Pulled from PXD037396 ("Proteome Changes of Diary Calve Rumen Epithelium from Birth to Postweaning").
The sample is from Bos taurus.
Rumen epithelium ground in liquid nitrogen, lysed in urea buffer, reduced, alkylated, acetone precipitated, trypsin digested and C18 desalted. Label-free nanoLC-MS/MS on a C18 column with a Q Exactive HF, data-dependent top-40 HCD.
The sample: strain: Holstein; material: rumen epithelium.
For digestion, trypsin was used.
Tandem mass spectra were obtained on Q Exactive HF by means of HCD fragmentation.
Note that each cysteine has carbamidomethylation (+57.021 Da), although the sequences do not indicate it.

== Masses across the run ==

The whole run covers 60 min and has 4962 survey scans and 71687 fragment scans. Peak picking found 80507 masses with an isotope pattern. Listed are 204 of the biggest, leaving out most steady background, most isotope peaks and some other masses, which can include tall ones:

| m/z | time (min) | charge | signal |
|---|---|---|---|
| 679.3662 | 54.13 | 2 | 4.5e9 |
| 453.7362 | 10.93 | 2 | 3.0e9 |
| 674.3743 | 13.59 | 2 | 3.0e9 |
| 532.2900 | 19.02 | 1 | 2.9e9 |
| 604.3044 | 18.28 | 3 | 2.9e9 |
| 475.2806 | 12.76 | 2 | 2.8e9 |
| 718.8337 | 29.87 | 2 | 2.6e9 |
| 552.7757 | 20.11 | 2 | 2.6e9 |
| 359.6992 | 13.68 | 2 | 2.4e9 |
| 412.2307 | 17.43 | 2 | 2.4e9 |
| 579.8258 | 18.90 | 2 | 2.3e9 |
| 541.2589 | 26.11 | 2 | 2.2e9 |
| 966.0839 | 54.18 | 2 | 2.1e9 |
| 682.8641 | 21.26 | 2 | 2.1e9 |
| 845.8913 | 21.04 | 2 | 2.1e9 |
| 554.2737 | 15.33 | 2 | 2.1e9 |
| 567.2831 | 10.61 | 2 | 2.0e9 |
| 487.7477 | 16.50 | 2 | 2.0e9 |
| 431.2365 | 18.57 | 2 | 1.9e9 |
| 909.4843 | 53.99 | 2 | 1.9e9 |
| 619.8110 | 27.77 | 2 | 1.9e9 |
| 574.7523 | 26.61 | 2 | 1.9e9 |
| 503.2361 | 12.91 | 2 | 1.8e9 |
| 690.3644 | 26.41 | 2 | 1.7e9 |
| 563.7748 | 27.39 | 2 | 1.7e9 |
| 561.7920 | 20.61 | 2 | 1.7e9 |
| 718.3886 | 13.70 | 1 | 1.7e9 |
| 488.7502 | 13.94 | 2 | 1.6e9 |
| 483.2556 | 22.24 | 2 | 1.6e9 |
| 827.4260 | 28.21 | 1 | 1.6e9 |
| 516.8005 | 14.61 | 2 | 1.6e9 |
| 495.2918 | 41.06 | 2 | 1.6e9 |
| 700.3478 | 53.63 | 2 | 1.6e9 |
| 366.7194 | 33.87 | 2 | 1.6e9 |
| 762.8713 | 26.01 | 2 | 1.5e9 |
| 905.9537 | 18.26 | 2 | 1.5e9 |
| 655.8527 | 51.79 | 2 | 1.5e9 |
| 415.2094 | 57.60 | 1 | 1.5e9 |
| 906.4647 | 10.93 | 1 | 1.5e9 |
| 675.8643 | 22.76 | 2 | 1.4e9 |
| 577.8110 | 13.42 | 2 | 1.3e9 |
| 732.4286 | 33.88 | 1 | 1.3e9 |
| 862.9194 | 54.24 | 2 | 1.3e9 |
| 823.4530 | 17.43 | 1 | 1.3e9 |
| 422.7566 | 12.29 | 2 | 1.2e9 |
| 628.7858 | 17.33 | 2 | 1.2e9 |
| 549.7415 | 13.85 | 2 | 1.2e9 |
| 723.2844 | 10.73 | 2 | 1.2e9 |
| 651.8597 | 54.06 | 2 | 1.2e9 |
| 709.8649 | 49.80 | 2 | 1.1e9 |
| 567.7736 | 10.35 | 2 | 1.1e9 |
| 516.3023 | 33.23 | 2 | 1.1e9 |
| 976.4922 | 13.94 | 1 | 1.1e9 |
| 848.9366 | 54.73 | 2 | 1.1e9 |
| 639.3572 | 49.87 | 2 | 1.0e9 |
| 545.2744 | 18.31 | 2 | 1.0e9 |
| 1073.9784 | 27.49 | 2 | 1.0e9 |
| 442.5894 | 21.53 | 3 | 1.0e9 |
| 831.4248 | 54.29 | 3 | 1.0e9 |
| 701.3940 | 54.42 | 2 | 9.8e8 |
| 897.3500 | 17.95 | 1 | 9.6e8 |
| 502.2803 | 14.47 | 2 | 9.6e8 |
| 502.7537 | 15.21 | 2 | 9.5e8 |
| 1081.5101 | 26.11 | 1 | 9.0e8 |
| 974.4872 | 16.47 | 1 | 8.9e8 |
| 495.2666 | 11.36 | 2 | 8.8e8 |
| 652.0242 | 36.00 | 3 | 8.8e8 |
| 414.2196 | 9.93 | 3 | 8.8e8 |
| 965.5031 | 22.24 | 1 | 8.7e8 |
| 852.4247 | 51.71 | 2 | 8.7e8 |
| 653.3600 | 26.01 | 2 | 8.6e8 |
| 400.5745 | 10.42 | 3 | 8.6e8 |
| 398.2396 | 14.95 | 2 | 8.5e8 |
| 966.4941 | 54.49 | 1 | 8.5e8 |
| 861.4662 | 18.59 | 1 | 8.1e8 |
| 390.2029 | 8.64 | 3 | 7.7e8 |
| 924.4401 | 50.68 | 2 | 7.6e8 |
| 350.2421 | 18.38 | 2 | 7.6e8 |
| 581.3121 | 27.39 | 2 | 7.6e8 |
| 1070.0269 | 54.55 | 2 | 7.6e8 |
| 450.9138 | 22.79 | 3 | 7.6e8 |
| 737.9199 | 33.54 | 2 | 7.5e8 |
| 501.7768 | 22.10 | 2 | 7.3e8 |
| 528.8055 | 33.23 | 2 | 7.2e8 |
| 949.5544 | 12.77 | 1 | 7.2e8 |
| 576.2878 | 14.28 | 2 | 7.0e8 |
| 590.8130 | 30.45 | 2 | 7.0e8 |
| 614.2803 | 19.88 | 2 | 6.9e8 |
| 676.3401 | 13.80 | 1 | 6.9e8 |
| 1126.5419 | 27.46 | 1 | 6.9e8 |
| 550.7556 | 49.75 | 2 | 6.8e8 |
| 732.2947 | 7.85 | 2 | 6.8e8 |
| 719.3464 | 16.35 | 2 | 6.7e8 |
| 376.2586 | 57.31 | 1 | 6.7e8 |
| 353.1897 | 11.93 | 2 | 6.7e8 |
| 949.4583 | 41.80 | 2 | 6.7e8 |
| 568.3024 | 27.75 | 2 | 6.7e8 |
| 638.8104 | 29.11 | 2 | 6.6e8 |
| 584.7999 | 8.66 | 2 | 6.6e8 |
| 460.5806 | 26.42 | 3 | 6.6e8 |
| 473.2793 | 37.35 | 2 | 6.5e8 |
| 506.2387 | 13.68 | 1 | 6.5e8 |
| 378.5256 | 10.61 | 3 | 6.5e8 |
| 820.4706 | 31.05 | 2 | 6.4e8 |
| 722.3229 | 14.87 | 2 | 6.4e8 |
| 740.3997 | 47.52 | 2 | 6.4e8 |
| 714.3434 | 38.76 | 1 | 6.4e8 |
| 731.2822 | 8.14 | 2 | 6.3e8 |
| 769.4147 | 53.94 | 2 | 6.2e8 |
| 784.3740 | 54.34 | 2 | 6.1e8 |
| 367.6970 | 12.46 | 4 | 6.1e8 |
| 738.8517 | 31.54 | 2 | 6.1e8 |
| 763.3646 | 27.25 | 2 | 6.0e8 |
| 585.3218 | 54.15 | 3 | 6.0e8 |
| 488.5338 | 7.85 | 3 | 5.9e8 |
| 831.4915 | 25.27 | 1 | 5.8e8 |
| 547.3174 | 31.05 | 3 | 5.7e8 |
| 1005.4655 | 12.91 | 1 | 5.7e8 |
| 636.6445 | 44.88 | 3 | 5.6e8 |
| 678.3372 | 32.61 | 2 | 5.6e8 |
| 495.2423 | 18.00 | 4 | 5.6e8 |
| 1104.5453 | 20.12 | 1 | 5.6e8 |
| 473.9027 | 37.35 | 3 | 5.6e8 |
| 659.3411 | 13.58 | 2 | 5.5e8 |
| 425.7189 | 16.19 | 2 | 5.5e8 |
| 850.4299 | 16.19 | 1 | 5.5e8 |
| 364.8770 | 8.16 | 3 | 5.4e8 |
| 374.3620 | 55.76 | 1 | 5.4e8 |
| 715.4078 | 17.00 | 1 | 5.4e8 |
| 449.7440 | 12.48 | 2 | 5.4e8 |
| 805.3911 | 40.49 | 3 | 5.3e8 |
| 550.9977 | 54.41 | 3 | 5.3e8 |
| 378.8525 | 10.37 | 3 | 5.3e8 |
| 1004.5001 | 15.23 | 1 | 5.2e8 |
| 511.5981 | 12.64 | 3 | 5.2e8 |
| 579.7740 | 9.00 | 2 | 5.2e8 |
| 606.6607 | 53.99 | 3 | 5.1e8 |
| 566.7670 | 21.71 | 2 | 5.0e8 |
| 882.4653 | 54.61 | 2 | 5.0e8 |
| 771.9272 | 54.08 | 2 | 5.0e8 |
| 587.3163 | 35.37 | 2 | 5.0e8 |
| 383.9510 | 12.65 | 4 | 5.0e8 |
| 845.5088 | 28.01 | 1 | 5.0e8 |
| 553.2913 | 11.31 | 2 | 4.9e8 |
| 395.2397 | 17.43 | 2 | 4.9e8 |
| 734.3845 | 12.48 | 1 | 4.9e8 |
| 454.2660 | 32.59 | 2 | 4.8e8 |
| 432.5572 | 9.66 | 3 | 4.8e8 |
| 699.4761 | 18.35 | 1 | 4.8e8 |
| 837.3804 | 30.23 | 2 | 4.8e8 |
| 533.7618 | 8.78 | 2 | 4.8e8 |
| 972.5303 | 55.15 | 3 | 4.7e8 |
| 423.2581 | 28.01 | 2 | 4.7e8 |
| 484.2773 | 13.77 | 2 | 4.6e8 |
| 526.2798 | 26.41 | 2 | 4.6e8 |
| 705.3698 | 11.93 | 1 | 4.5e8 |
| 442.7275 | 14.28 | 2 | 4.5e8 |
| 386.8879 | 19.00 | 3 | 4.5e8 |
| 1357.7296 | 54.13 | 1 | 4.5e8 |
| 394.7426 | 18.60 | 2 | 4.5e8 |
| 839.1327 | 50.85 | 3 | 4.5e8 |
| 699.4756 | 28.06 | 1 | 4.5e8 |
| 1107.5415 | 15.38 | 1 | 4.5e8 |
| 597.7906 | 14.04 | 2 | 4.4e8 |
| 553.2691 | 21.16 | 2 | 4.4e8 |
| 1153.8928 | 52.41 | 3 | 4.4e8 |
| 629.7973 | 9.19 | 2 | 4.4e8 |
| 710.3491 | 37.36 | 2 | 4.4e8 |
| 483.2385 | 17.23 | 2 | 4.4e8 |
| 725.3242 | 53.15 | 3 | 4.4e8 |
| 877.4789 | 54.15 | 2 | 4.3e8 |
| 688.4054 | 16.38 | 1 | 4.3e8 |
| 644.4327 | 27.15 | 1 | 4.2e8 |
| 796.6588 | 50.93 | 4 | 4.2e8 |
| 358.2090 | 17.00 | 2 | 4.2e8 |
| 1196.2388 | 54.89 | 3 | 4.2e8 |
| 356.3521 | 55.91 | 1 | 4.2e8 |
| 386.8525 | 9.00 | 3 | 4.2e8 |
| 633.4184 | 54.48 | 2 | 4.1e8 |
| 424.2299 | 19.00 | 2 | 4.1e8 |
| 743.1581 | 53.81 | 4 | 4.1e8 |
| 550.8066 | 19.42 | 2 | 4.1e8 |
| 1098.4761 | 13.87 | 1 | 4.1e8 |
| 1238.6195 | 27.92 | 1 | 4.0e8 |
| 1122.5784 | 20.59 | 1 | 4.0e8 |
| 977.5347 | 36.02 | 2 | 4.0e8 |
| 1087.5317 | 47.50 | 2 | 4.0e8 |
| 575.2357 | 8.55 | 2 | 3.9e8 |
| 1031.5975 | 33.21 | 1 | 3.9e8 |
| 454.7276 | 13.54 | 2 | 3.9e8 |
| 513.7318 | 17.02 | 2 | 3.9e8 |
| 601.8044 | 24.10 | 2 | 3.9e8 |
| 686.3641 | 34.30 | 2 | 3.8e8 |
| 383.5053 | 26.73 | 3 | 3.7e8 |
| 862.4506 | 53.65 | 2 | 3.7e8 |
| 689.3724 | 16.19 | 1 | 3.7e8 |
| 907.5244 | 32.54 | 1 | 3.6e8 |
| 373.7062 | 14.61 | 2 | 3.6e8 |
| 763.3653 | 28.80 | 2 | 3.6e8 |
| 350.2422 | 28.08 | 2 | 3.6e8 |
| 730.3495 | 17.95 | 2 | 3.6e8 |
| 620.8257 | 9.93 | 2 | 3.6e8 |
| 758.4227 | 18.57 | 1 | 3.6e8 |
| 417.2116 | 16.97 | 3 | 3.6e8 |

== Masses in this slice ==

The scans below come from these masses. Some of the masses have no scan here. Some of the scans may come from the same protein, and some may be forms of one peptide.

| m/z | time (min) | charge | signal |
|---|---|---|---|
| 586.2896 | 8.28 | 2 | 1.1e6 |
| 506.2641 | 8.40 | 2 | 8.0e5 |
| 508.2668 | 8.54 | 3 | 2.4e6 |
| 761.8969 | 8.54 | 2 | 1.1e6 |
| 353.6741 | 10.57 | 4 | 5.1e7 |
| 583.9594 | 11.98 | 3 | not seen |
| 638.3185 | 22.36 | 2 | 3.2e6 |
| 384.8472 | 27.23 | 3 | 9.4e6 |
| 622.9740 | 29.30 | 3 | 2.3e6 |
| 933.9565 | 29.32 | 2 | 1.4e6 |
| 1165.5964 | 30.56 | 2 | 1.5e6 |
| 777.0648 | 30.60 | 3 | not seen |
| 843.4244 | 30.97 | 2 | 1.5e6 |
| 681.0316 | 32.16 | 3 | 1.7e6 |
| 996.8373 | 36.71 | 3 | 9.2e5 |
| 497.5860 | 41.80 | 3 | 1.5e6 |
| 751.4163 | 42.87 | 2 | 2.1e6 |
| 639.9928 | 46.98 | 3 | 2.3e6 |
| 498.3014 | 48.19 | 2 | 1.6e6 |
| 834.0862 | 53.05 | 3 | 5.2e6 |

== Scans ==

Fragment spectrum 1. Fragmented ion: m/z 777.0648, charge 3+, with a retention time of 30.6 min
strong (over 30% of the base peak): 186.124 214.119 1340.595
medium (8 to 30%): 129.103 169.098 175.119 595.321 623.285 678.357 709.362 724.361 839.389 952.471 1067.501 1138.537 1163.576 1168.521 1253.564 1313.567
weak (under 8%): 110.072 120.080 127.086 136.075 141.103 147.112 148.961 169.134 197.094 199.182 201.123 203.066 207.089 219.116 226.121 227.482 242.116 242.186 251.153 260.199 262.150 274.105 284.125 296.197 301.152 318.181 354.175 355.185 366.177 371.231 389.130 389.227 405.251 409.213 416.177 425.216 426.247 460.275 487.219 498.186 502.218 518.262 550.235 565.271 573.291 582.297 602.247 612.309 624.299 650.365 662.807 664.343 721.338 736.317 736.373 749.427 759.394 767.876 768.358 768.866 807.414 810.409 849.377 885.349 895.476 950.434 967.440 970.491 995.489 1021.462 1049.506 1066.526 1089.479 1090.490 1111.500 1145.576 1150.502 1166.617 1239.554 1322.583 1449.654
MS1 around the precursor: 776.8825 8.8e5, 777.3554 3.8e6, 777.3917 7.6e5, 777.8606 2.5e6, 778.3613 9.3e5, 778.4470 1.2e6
Peak annotations:
b11-H2O	952.47
y7	709.36
y12	1163.58
y1	175.12
y4	426.25
y12++	582.30
y10	995.49
y8	810.41
y16++	759.39
b13	1166.62
b11	970.49
y12-H2O++	573.29
y4-NH3	409.21
y11	1066.53
y6	612.31
y7++	355.19
y12-H2O	1145.58
Best hit: LGPVSAEGTTGPVPAGQTPGEPGPR
Probability: 90%
Protein: Tenascin XB (TNXB, A0AAA9RSG2)
Further peaks fit a co-eluting peptide: ISIAGGSCAIGGGYGGR (2+, m/z 776.88): b2 201.12, y8 736.37, y9 807.41, y10 967.44, y12 1111.50, y13 1168.52, y14 1239.55

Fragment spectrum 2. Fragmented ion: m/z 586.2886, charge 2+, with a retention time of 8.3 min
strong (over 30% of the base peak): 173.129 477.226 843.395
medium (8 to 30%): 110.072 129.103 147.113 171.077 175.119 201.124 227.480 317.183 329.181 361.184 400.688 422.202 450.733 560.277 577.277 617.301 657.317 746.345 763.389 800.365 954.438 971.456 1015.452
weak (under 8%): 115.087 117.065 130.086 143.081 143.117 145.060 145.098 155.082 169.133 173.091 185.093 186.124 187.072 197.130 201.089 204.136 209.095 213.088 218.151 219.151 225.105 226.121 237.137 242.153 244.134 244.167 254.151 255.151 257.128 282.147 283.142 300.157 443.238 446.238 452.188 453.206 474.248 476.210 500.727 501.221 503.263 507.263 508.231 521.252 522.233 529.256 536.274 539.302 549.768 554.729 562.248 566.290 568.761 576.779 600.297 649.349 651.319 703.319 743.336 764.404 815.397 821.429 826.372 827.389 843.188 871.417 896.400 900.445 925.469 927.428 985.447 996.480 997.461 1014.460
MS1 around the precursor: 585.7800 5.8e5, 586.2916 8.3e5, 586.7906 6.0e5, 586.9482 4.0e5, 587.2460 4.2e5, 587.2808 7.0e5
Peak annotations:
y9	843.40
a2	173.13
y10-H2O++	477.23
b2	201.12
y7	617.30
y1	175.12
y8	746.35
y10	971.46
y9++	422.20
b3	329.18
y10-NH3	954.44
y6	560.28
internal-QP	226.12
y5	503.26
y4	446.24
internal-GP	155.08
y9-NH3	826.37
internal-EG	187.07
internal-PS	185.09
b11	997.46
Best hit: TVQPEGGGPSSR
Probability: 99%
Protein: Tenascin XB (TNXB, A0AAA9RSG2)

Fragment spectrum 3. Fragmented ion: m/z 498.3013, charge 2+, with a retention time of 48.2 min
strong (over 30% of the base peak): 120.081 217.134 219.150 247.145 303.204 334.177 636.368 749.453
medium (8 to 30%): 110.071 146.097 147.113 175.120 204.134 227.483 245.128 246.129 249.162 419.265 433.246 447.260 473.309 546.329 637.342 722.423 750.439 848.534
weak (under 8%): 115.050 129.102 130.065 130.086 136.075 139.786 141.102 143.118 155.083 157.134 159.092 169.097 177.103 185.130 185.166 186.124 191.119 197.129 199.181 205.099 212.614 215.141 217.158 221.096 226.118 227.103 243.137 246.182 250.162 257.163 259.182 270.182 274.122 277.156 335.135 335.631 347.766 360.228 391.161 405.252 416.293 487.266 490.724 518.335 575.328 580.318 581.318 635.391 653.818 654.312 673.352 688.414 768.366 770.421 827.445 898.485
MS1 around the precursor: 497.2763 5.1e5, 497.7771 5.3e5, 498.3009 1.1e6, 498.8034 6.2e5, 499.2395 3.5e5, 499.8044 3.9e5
Peak annotations:
a2	219.15
Imm-F	120.08
y7	749.45
b2	247.15
y3	303.20
y6	636.37
internal-LYG	334.18
y2	204.13
y5	473.31
internal-LYGL	447.26
internal-VLYG	433.25
y1	147.11
y8	848.53
internal-LY-CO	249.16
y1-H2O	129.10
Imm-Y	136.08
internal-GLV	270.18
y1-NH3	130.09
y2-H2O	186.12
internal-LY	277.16
y4	416.29
b5	580.32
b3	360.23
Best hit: FVLYGLVGK
Probability: 99%
Protein: Tenascin XB (TNXB, A0AAA9RSG2)

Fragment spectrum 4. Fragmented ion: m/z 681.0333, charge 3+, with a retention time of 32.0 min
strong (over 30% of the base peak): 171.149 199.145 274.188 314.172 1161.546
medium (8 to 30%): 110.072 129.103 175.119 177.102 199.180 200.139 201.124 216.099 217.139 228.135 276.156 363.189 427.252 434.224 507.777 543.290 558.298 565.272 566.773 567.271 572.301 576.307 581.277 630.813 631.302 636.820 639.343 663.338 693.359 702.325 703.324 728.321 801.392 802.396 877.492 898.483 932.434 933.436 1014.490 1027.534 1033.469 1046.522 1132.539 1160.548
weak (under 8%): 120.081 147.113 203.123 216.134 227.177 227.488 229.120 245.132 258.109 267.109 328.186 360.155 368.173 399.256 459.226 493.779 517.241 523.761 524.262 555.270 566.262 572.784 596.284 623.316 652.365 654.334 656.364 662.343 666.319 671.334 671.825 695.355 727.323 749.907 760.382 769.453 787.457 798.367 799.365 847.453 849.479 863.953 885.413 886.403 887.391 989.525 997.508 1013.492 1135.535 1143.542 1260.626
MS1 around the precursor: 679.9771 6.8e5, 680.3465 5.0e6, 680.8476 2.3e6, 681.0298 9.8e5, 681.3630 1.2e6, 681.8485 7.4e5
Peak annotations:
y2	274.19
Imm-H	110.07
y1	175.12
b12++	636.82
y5	543.29
b9	877.49
b13++	693.36
y6-NH3	639.34
y9	1027.53
y8	898.48
b10++	507.78
b11++	572.30
b10-NH3	997.51
y7	769.45
b6	652.37
y6	656.36
b14++	749.91
y13++	695.36
Best hit: LRVPEGPGAHEELLPGDVR
Probability: 99%
Protein: Tenascin XB (TNXB, A0AAA9RSG2)
Further peaks fit a co-eluting peptide: VVDLMVHMASKE (2+, m/z 679.85): b2 199.15, y2 276.16, b3 314.17, y3 363.19, b4 427.25, y4 434.22, b5 558.30, y6 702.33, y7 801.39, y8 932.43, y10 1160.55

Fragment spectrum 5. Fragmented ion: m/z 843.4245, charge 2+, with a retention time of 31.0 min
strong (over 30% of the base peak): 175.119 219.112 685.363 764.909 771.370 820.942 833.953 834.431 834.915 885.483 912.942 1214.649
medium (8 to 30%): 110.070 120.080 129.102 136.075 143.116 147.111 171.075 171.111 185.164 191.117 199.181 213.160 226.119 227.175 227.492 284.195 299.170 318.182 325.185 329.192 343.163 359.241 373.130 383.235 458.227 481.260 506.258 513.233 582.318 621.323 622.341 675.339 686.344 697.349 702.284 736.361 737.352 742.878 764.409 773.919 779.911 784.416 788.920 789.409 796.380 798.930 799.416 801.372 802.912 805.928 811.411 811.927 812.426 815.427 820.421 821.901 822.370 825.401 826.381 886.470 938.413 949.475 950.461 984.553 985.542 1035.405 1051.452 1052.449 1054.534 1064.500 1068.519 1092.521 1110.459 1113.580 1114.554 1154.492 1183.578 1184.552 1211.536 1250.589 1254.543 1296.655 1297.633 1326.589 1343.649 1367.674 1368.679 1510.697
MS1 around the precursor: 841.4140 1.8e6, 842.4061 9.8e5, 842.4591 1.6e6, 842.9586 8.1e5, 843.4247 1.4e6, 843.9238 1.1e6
Peak annotations:
y9	885.48
parent-H2O++	834.43
y1	175.12
y12	1214.65
y7	685.36
parent-NH3++	834.92
y3	329.19
y11	1113.58
a2	129.10
y10	984.55
y8	784.42
b7	702.28
y4	458.23
b4	343.16
b8	801.37
Best hit: VGGEETEVTVGGLEPGR
Probability: 99%
Protein: a variant or close relative of Tenascin XB (TNXB, A0AAA9RSG2)

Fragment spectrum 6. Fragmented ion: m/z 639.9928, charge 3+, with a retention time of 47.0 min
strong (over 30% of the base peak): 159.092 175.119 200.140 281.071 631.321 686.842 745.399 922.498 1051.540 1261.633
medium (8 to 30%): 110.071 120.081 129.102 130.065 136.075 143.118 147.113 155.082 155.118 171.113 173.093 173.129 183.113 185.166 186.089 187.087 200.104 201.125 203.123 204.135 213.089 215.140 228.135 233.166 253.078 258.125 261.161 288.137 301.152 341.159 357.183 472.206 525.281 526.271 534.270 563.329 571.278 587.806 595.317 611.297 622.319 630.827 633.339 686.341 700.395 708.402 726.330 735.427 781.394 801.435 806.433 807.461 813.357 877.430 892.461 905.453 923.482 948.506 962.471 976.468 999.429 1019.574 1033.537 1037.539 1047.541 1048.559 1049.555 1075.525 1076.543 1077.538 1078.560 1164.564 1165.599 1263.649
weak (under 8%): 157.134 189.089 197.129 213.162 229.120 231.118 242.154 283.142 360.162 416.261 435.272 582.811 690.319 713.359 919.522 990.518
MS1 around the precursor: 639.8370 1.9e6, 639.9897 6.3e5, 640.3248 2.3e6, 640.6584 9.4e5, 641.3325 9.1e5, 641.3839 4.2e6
Peak annotations:
Imm-W	159.09
y10	1261.63
y10++	631.32
y1	175.12
y11-NH3++	686.84
Imm-F	120.08
y6	801.44
Imm-H	110.07
y4	563.33
y5	700.40
y8	1049.56
b2	171.11
y8++	525.28
a2	143.12
y11-H2O++	686.34
y10-H2O++	622.32
y7	948.51
y13++	781.39
internal-TAQ	301.15
y3	416.26
internal-TAQ-H2O	283.14
Best hit: VAWTAQPDTFTHFQLR
Probability: 99%
Protein: Tenascin XB (TNXB, A0AAA9RSG2)

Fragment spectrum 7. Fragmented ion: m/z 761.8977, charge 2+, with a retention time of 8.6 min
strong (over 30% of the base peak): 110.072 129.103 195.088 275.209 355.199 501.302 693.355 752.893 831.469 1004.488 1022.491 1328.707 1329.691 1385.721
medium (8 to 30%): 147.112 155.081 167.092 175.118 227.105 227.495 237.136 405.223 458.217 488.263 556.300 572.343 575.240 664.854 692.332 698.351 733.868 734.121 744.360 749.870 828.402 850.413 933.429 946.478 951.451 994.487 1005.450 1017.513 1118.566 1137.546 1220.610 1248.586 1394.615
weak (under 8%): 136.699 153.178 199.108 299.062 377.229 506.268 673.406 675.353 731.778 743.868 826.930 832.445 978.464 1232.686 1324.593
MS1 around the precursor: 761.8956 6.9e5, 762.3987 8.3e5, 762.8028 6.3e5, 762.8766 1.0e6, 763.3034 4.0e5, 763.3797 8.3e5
Peak annotations:
b2	195.09
y4	501.30
y13	1328.71
Imm-H	110.07
b11	1022.49
parent-H2O++	752.89
y14	1385.72
internal-PEK	355.20
y8	831.47
y2	275.21
b11-H2O	1004.49
y1-H2O	129.10
y14++	693.36
b13	1248.59
y11	1118.57
y10	1017.51
y13++	664.85
y9	946.48
a11	994.49
a2	167.09
b7	692.33
b10	951.45
internal-GP	155.08
y1	147.11
b5-H2O	488.26
y5	572.34
b4	405.22
b10-H2O	933.43
b9	850.41
a4	377.23
b5	506.27
Best hit: HGPLTADGTTAPEKK
Probability: 99%
Protein: Tenascin XB (TNXB, A0AAA9RSG2)

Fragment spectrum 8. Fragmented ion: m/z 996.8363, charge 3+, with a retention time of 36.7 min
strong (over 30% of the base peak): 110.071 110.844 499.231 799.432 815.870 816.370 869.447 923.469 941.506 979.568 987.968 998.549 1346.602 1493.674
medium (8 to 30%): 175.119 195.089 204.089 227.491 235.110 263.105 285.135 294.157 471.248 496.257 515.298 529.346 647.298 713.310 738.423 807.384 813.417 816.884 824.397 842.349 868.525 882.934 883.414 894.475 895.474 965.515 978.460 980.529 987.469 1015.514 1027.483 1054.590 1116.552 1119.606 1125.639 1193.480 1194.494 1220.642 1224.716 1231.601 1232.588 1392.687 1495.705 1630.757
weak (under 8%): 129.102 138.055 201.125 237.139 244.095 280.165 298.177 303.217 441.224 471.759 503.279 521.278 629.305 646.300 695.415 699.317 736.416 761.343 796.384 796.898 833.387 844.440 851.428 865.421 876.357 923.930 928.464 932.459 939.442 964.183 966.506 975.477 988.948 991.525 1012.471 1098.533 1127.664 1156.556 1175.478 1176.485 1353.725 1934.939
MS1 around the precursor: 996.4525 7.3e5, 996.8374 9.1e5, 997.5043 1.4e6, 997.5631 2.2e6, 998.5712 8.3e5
Peak annotations:
y8	941.51
b9	923.47
y10	1125.64
y8++	471.25
b22++	1116.55
b11	1119.61
a9	895.47
y9	1054.59
b20-H2O++	1015.51
y11	1224.72
b8	824.40
y4	515.30
b8-NH3	807.38
b14	1392.69
b12	1220.64
y7	844.44
internal-PVT-H2O	280.17
y2	303.22
b18++	932.46
y1-H2O	129.10
internal-PVT	298.18
b19	1934.94
b18-NH3++	923.93
y12	1353.73
Best hit: DAQGRPQAVPVTGDENEVAIPSLEPDRK
Probability: 99%
Protein: a variant or close relative of Tenascin XB (TNXB, A0AAA9RSG2)
Further peaks fit a co-eluting peptide: DFVHFDDTSEPPTETVR (2+, m/z 996.45): y1 175.12, b2 263.11, b4 499.23, b5 646.30, y7 799.43, b7 876.36, b10 1193.48, y13 1493.67

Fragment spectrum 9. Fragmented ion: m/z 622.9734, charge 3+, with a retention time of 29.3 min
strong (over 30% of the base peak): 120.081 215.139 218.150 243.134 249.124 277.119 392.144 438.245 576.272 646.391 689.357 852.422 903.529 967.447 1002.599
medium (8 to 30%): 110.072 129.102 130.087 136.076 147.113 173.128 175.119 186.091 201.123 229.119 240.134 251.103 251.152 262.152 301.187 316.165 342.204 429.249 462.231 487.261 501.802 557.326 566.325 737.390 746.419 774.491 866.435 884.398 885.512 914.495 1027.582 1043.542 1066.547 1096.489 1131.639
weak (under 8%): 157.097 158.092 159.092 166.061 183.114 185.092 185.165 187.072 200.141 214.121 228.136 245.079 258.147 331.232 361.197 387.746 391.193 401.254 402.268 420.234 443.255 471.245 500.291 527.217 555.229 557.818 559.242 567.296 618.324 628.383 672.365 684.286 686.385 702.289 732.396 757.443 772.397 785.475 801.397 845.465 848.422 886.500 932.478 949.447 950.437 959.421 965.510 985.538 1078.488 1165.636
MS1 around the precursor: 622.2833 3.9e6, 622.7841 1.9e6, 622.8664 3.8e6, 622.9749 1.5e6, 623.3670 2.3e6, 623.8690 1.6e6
Peak annotations:
y13-H2O++	689.36
y4	438.25
a2	129.10
y1	147.11
y8	866.44
y7	737.39
y10	1066.55
Imm-H	110.07
y1-NH3	130.09
b9-H2O	884.40
y9	965.51
b2	157.10
b7	702.29
y8-H2O	848.42
y5	567.30
b7-H2O	684.29
y11	1165.64
b3	214.12
y4-H2O	420.23
Best hit: VGGEETEVTVEGLEPGHK
Probability: 99%
Protein: Tenascin XB (TNXB, A0AAA9RSG2)

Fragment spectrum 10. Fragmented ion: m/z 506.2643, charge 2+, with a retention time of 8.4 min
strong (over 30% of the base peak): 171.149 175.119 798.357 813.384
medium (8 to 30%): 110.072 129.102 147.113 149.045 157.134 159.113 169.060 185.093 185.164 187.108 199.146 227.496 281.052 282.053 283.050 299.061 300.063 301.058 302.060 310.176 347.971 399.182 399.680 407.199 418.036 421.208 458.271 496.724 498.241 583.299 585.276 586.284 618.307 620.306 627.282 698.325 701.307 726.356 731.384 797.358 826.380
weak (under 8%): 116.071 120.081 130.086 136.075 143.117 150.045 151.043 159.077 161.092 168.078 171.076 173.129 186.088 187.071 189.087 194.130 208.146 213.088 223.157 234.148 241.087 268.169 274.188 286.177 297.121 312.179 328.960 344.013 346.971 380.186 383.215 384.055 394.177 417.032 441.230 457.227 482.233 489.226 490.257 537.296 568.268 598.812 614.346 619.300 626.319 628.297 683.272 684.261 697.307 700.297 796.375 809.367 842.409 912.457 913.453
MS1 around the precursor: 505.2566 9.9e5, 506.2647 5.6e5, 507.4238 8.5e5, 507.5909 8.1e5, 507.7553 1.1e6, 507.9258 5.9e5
Peak annotations:
y7	813.38
a2	171.15
y1	175.12
y5	627.28
y4	498.24
Imm-H	110.07
b2	199.15
y6	726.36
y7++	407.20
b3-H2O	268.17
b3	286.18
y8	912.46
Best hit: VVSVEGHER
Probability: 99%
Protein: Tenascin XB (TNXB, A0AAA9RSG2)

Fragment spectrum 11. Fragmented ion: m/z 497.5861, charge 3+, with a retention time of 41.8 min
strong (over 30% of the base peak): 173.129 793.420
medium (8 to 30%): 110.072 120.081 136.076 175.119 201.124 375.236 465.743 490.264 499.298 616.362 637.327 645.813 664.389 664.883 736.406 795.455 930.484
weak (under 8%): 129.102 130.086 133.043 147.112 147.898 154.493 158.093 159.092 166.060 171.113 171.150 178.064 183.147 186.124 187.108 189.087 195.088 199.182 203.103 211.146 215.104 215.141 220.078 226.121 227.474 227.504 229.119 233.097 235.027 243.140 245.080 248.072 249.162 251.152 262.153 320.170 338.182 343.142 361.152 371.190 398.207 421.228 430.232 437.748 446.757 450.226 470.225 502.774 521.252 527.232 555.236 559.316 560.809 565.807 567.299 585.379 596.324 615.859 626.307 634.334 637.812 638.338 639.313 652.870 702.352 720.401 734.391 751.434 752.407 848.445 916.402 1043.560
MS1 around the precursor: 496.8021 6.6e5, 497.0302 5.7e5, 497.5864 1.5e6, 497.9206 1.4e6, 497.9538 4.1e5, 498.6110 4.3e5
Peak annotations:
a2	173.13
y7	793.42
y8++	465.74
Imm-H	110.07
y1	175.12
y11++	645.81
y8	930.48
y5	637.33
y3	375.24
b2	201.12
Imm-F	120.08
y4	490.26
y6	736.41
internal-CS	248.07
b3	361.15
internal-HG	195.09
Imm-C(cam)	133.04
internal-SLH	338.18
y10++	565.81
y9	1043.56
b3-H2O	343.14
internal-DL	229.12
y2	262.15
y1-NH3	158.09
internal-SLH-H2O	320.17
y12++	702.35
internal-LH	251.15
Best hit: SLCSLHGVFDLSR
Probability: 99%
Protein: Tenascin XB (TNXB, A0AAA9RSG2)

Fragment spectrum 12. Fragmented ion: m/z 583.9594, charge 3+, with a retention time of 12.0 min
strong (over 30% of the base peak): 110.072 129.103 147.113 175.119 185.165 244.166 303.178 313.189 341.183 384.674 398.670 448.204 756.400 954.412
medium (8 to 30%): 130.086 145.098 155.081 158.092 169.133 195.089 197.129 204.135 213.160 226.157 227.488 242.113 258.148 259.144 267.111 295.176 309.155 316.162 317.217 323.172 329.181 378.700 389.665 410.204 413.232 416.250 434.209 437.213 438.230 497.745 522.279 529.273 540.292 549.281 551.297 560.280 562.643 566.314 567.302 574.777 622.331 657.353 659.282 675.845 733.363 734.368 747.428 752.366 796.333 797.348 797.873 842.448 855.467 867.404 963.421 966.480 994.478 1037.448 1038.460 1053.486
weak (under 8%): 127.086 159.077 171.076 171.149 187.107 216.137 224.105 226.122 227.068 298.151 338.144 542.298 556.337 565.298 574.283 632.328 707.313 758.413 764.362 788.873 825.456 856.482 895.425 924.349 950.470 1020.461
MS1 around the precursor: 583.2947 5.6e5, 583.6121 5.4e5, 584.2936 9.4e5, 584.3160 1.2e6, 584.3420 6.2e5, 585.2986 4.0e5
Peak annotations:
y7	756.40
b7++	398.67
y1	175.12
Imm-H	110.07
y2	303.18
b8++	448.20
y8	855.47
b7	796.33
b6	659.28
b7-H2O++	389.67
y1-NH3	158.09
y5	560.28
b9++	497.75
y7++	378.70
a9	966.48
b9	994.48
Best hit: DRDGQSHVVPVAADQR
Probability: 90%
Protein: Tenascin XB (TNXB, A0AAA9RSG2)

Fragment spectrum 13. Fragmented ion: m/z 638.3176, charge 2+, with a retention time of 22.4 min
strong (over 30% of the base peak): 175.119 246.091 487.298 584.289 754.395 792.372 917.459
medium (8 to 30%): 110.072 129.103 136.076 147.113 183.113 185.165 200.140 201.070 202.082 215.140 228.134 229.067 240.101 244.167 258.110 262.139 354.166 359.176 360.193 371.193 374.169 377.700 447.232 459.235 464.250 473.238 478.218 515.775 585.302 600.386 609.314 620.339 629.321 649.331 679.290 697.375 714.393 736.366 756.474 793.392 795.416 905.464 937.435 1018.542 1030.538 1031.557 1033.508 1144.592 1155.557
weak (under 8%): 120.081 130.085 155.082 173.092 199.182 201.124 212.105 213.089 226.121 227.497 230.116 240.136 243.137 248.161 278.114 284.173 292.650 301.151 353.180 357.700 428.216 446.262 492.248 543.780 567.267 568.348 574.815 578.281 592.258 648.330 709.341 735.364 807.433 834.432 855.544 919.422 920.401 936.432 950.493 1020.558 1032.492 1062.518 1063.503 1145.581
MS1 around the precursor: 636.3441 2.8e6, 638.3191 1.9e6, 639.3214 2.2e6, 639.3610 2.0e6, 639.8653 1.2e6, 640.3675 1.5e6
Peak annotations:
b2	246.09
y7	754.40
y8	917.46
y5	584.29
y1	175.12
y9	1030.54
Imm-H	110.07
b3	359.18
parent-H2O++	629.32
internal-NL-CO	200.14
y4	447.23
y8++	459.24
internal-NL	228.13
y6	697.38
Imm-Y	136.08
b2-NH3	229.07
y9++	515.78
y10	1144.59
y7++	377.70
y5++	292.65
y5-NH3	567.27
Best hit: MNLYGLHSGQR
Probability: 99%
Protein: Tenascin XB (TNXB, A0AAA9RSG2)

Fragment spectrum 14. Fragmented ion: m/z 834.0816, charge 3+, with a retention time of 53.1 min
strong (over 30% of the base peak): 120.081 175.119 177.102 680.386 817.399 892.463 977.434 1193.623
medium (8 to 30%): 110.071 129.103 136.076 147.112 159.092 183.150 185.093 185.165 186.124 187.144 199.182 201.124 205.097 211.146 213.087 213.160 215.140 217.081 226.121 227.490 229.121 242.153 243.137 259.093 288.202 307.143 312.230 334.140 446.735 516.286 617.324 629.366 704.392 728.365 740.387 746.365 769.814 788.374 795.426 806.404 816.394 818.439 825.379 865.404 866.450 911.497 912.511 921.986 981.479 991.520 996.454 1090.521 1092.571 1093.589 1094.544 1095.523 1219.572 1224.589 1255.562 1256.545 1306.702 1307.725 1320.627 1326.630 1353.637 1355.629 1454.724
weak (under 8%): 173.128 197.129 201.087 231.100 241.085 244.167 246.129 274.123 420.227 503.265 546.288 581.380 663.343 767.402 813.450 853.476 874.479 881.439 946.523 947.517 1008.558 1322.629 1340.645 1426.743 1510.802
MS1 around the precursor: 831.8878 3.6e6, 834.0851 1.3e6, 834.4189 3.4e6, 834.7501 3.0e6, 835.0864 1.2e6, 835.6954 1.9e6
Peak annotations:
y8	892.46
a2	177.10
y6	680.39
Imm-F	120.08
y1	175.12
y11	1193.62
b2	205.10
Imm-H	110.07
y10	1092.57
y2	288.20
y12	1306.70
y8++	446.74
y9	991.52
y17++	911.50
b3	334.14
internal-PLTGFL	629.37
internal-PLTGF	516.29
y14	1510.80
Best hit: GFEESEPLTGFLTTVPDGPTHLR
Probability: 99%
Protein: Tenascin XB (TNXB, A0AAA9RSG2)

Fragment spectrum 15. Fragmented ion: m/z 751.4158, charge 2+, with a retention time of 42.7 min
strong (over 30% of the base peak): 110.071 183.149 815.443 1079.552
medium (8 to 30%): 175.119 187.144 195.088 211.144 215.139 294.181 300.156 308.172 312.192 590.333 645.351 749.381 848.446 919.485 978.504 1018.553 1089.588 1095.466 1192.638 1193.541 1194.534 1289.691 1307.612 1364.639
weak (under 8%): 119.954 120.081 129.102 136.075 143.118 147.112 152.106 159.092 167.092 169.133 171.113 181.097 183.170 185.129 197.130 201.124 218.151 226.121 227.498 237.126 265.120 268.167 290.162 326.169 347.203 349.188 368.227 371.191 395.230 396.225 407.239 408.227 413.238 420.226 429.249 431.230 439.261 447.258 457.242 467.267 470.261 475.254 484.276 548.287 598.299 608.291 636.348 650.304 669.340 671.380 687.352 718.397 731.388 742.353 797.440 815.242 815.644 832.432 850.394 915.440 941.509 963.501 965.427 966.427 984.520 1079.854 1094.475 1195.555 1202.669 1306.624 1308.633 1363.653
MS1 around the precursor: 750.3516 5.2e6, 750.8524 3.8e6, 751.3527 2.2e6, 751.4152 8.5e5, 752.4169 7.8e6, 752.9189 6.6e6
Peak annotations:
y9	919.49
y10	1018.55
y1	175.12
b3	300.16
y8	848.45
y11	1089.59
y7	749.38
b2	171.11
y6	650.30
b4	413.24
b5	484.28
b4-H2O	395.23
y12	1202.67
y3	347.20
a2	143.12
Best hit: LGELAVAVVTSDTAR
Probability: 90%
Protein: Tenascin XB (TNXB, A0AAA9RSG2)

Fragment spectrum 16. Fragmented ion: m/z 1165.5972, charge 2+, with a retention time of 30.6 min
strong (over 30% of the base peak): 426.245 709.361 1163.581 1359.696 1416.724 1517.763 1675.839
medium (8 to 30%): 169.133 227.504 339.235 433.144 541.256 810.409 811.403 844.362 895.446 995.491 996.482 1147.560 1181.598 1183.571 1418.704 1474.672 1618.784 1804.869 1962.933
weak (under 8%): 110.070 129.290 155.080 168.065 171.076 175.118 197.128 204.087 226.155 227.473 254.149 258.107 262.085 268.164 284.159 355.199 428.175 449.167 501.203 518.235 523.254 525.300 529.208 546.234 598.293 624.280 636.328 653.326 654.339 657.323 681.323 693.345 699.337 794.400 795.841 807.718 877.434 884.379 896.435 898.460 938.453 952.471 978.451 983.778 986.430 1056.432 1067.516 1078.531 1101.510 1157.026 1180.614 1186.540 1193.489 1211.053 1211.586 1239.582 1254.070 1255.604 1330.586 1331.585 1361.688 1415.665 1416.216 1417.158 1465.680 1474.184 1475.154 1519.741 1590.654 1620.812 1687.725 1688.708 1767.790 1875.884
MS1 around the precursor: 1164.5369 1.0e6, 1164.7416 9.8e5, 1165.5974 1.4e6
Peak annotations:
y12	1163.58
y15	1416.72
y4	426.25
y14	1359.70
y7	709.36
y16	1517.76
y18	1675.84
y10	995.49
internal-PV-CO	169.13
y8	810.41
y19	1804.87
b10-H2O	895.45
y21	1962.93
y17	1618.78
internal-PVSAEG	541.26
y1	175.12
b17	1519.74
b3	268.16
y20	1875.88
b7	654.34
b9-H2O	794.40
b12	1067.52
internal-GPV	254.15
b6	525.30
y9	938.45
internal-PVS	284.16
internal-GP	155.08
b7-H2O	636.33
b18	1620.81
internal-PVSA	355.20
b11-H2O	952.47
y10-NH3	978.45
internal-PV	197.13
b8-H2O	693.35
internal-AEG	258.11
Best hit: LGPVSAEGTTGPVPAGQTPGEPGPR with an M+1 precursor
Probability: 99%
Protein: Tenascin XB (TNXB, A0AAA9RSG2)

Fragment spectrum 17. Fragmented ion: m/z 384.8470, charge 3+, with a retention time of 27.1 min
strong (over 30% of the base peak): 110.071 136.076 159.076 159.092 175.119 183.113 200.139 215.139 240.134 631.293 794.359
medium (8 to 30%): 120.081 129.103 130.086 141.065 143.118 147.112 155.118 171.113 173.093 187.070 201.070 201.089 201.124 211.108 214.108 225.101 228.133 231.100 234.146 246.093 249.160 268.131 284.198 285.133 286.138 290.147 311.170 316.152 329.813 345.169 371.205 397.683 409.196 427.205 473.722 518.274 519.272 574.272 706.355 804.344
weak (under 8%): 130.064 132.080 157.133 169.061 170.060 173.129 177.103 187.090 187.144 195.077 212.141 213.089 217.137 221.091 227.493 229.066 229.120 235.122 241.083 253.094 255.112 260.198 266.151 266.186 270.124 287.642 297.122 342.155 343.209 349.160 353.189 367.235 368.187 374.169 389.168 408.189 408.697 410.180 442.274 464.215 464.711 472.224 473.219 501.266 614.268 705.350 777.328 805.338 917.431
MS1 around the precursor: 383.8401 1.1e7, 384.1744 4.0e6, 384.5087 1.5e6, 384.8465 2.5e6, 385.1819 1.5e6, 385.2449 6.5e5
Peak annotations:
y5	631.29
y6	794.36
y1	175.12
Imm-H	110.07
Imm-Y	136.08
Imm-F	120.08
y3	427.21
y6++	397.68
y5++	316.15
y4	574.27
y2	290.15
y3++	214.11
y3-H2O	409.20
b2	246.09
y4++	287.64
y6-NH3++	389.17
y5-NH3	614.27
b2-NH3	229.07
y3-NH3	410.18
y6-NH3	777.33
internal-GFH	342.16
Best hit: MNLYGFHDR
Probability: 99%
Protein: Tenascin XB (TNXB, A0AAA9RSG2)

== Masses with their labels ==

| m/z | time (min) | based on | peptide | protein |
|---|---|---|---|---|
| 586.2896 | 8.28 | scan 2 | TVQPEGGGPSSR | TNXB |
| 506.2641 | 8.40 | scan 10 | VVSVEGHER | TNXB |
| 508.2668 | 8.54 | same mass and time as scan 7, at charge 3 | HGPLTADGTTAPEKK | TNXB |
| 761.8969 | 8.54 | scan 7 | HGPLTADGTTAPEKK | TNXB |
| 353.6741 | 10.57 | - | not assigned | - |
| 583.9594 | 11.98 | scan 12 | DRDGQSHVVPVAADQR | TNXB |
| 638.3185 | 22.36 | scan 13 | MNLYGLHSGQR | TNXB |
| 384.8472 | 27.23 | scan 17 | MNLYGFHDR | TNXB |
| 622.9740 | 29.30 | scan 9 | VGGEETEVTVEGLEPGHK | TNXB |
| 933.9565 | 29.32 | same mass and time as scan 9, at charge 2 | VGGEETEVTVEGLEPGHK | TNXB |
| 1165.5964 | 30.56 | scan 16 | LGPVSAEGTTGPVPAGQTPGEPGPR with an M+1 precursor | TNXB |
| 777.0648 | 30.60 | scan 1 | LGPVSAEGTTGPVPAGQTPGEPGPR | TNXB |
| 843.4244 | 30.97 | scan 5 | VGGEETEVTVGGLEPGR | a variant or close relative of TNXB |
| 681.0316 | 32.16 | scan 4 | LRVPEGPGAHEELLPGDVR | TNXB |
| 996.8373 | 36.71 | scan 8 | DAQGRPQAVPVTGDENEVAIPSLEPDRK | a variant or close relative of TNXB |
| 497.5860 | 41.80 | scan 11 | SLCSLHGVFDLSR | TNXB |
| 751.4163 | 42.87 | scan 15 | LGELAVAVVTSDTAR | TNXB |
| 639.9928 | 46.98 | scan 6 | VAWTAQPDTFTHFQLR | TNXB |
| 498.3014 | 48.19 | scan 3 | FVLYGLVGK | TNXB |
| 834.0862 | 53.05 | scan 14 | GFEESEPLTGFLTTVPDGPTHLR | TNXB |

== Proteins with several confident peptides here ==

- Scans 1, 2, 3, 4, 5, 6, 7, 8, 9, 10, 11, 12, 13, 14, 15, 16 and 17: 16 peptides of Tenascin XB (TNXB, A0AAA9RSG2) or of its close relatives.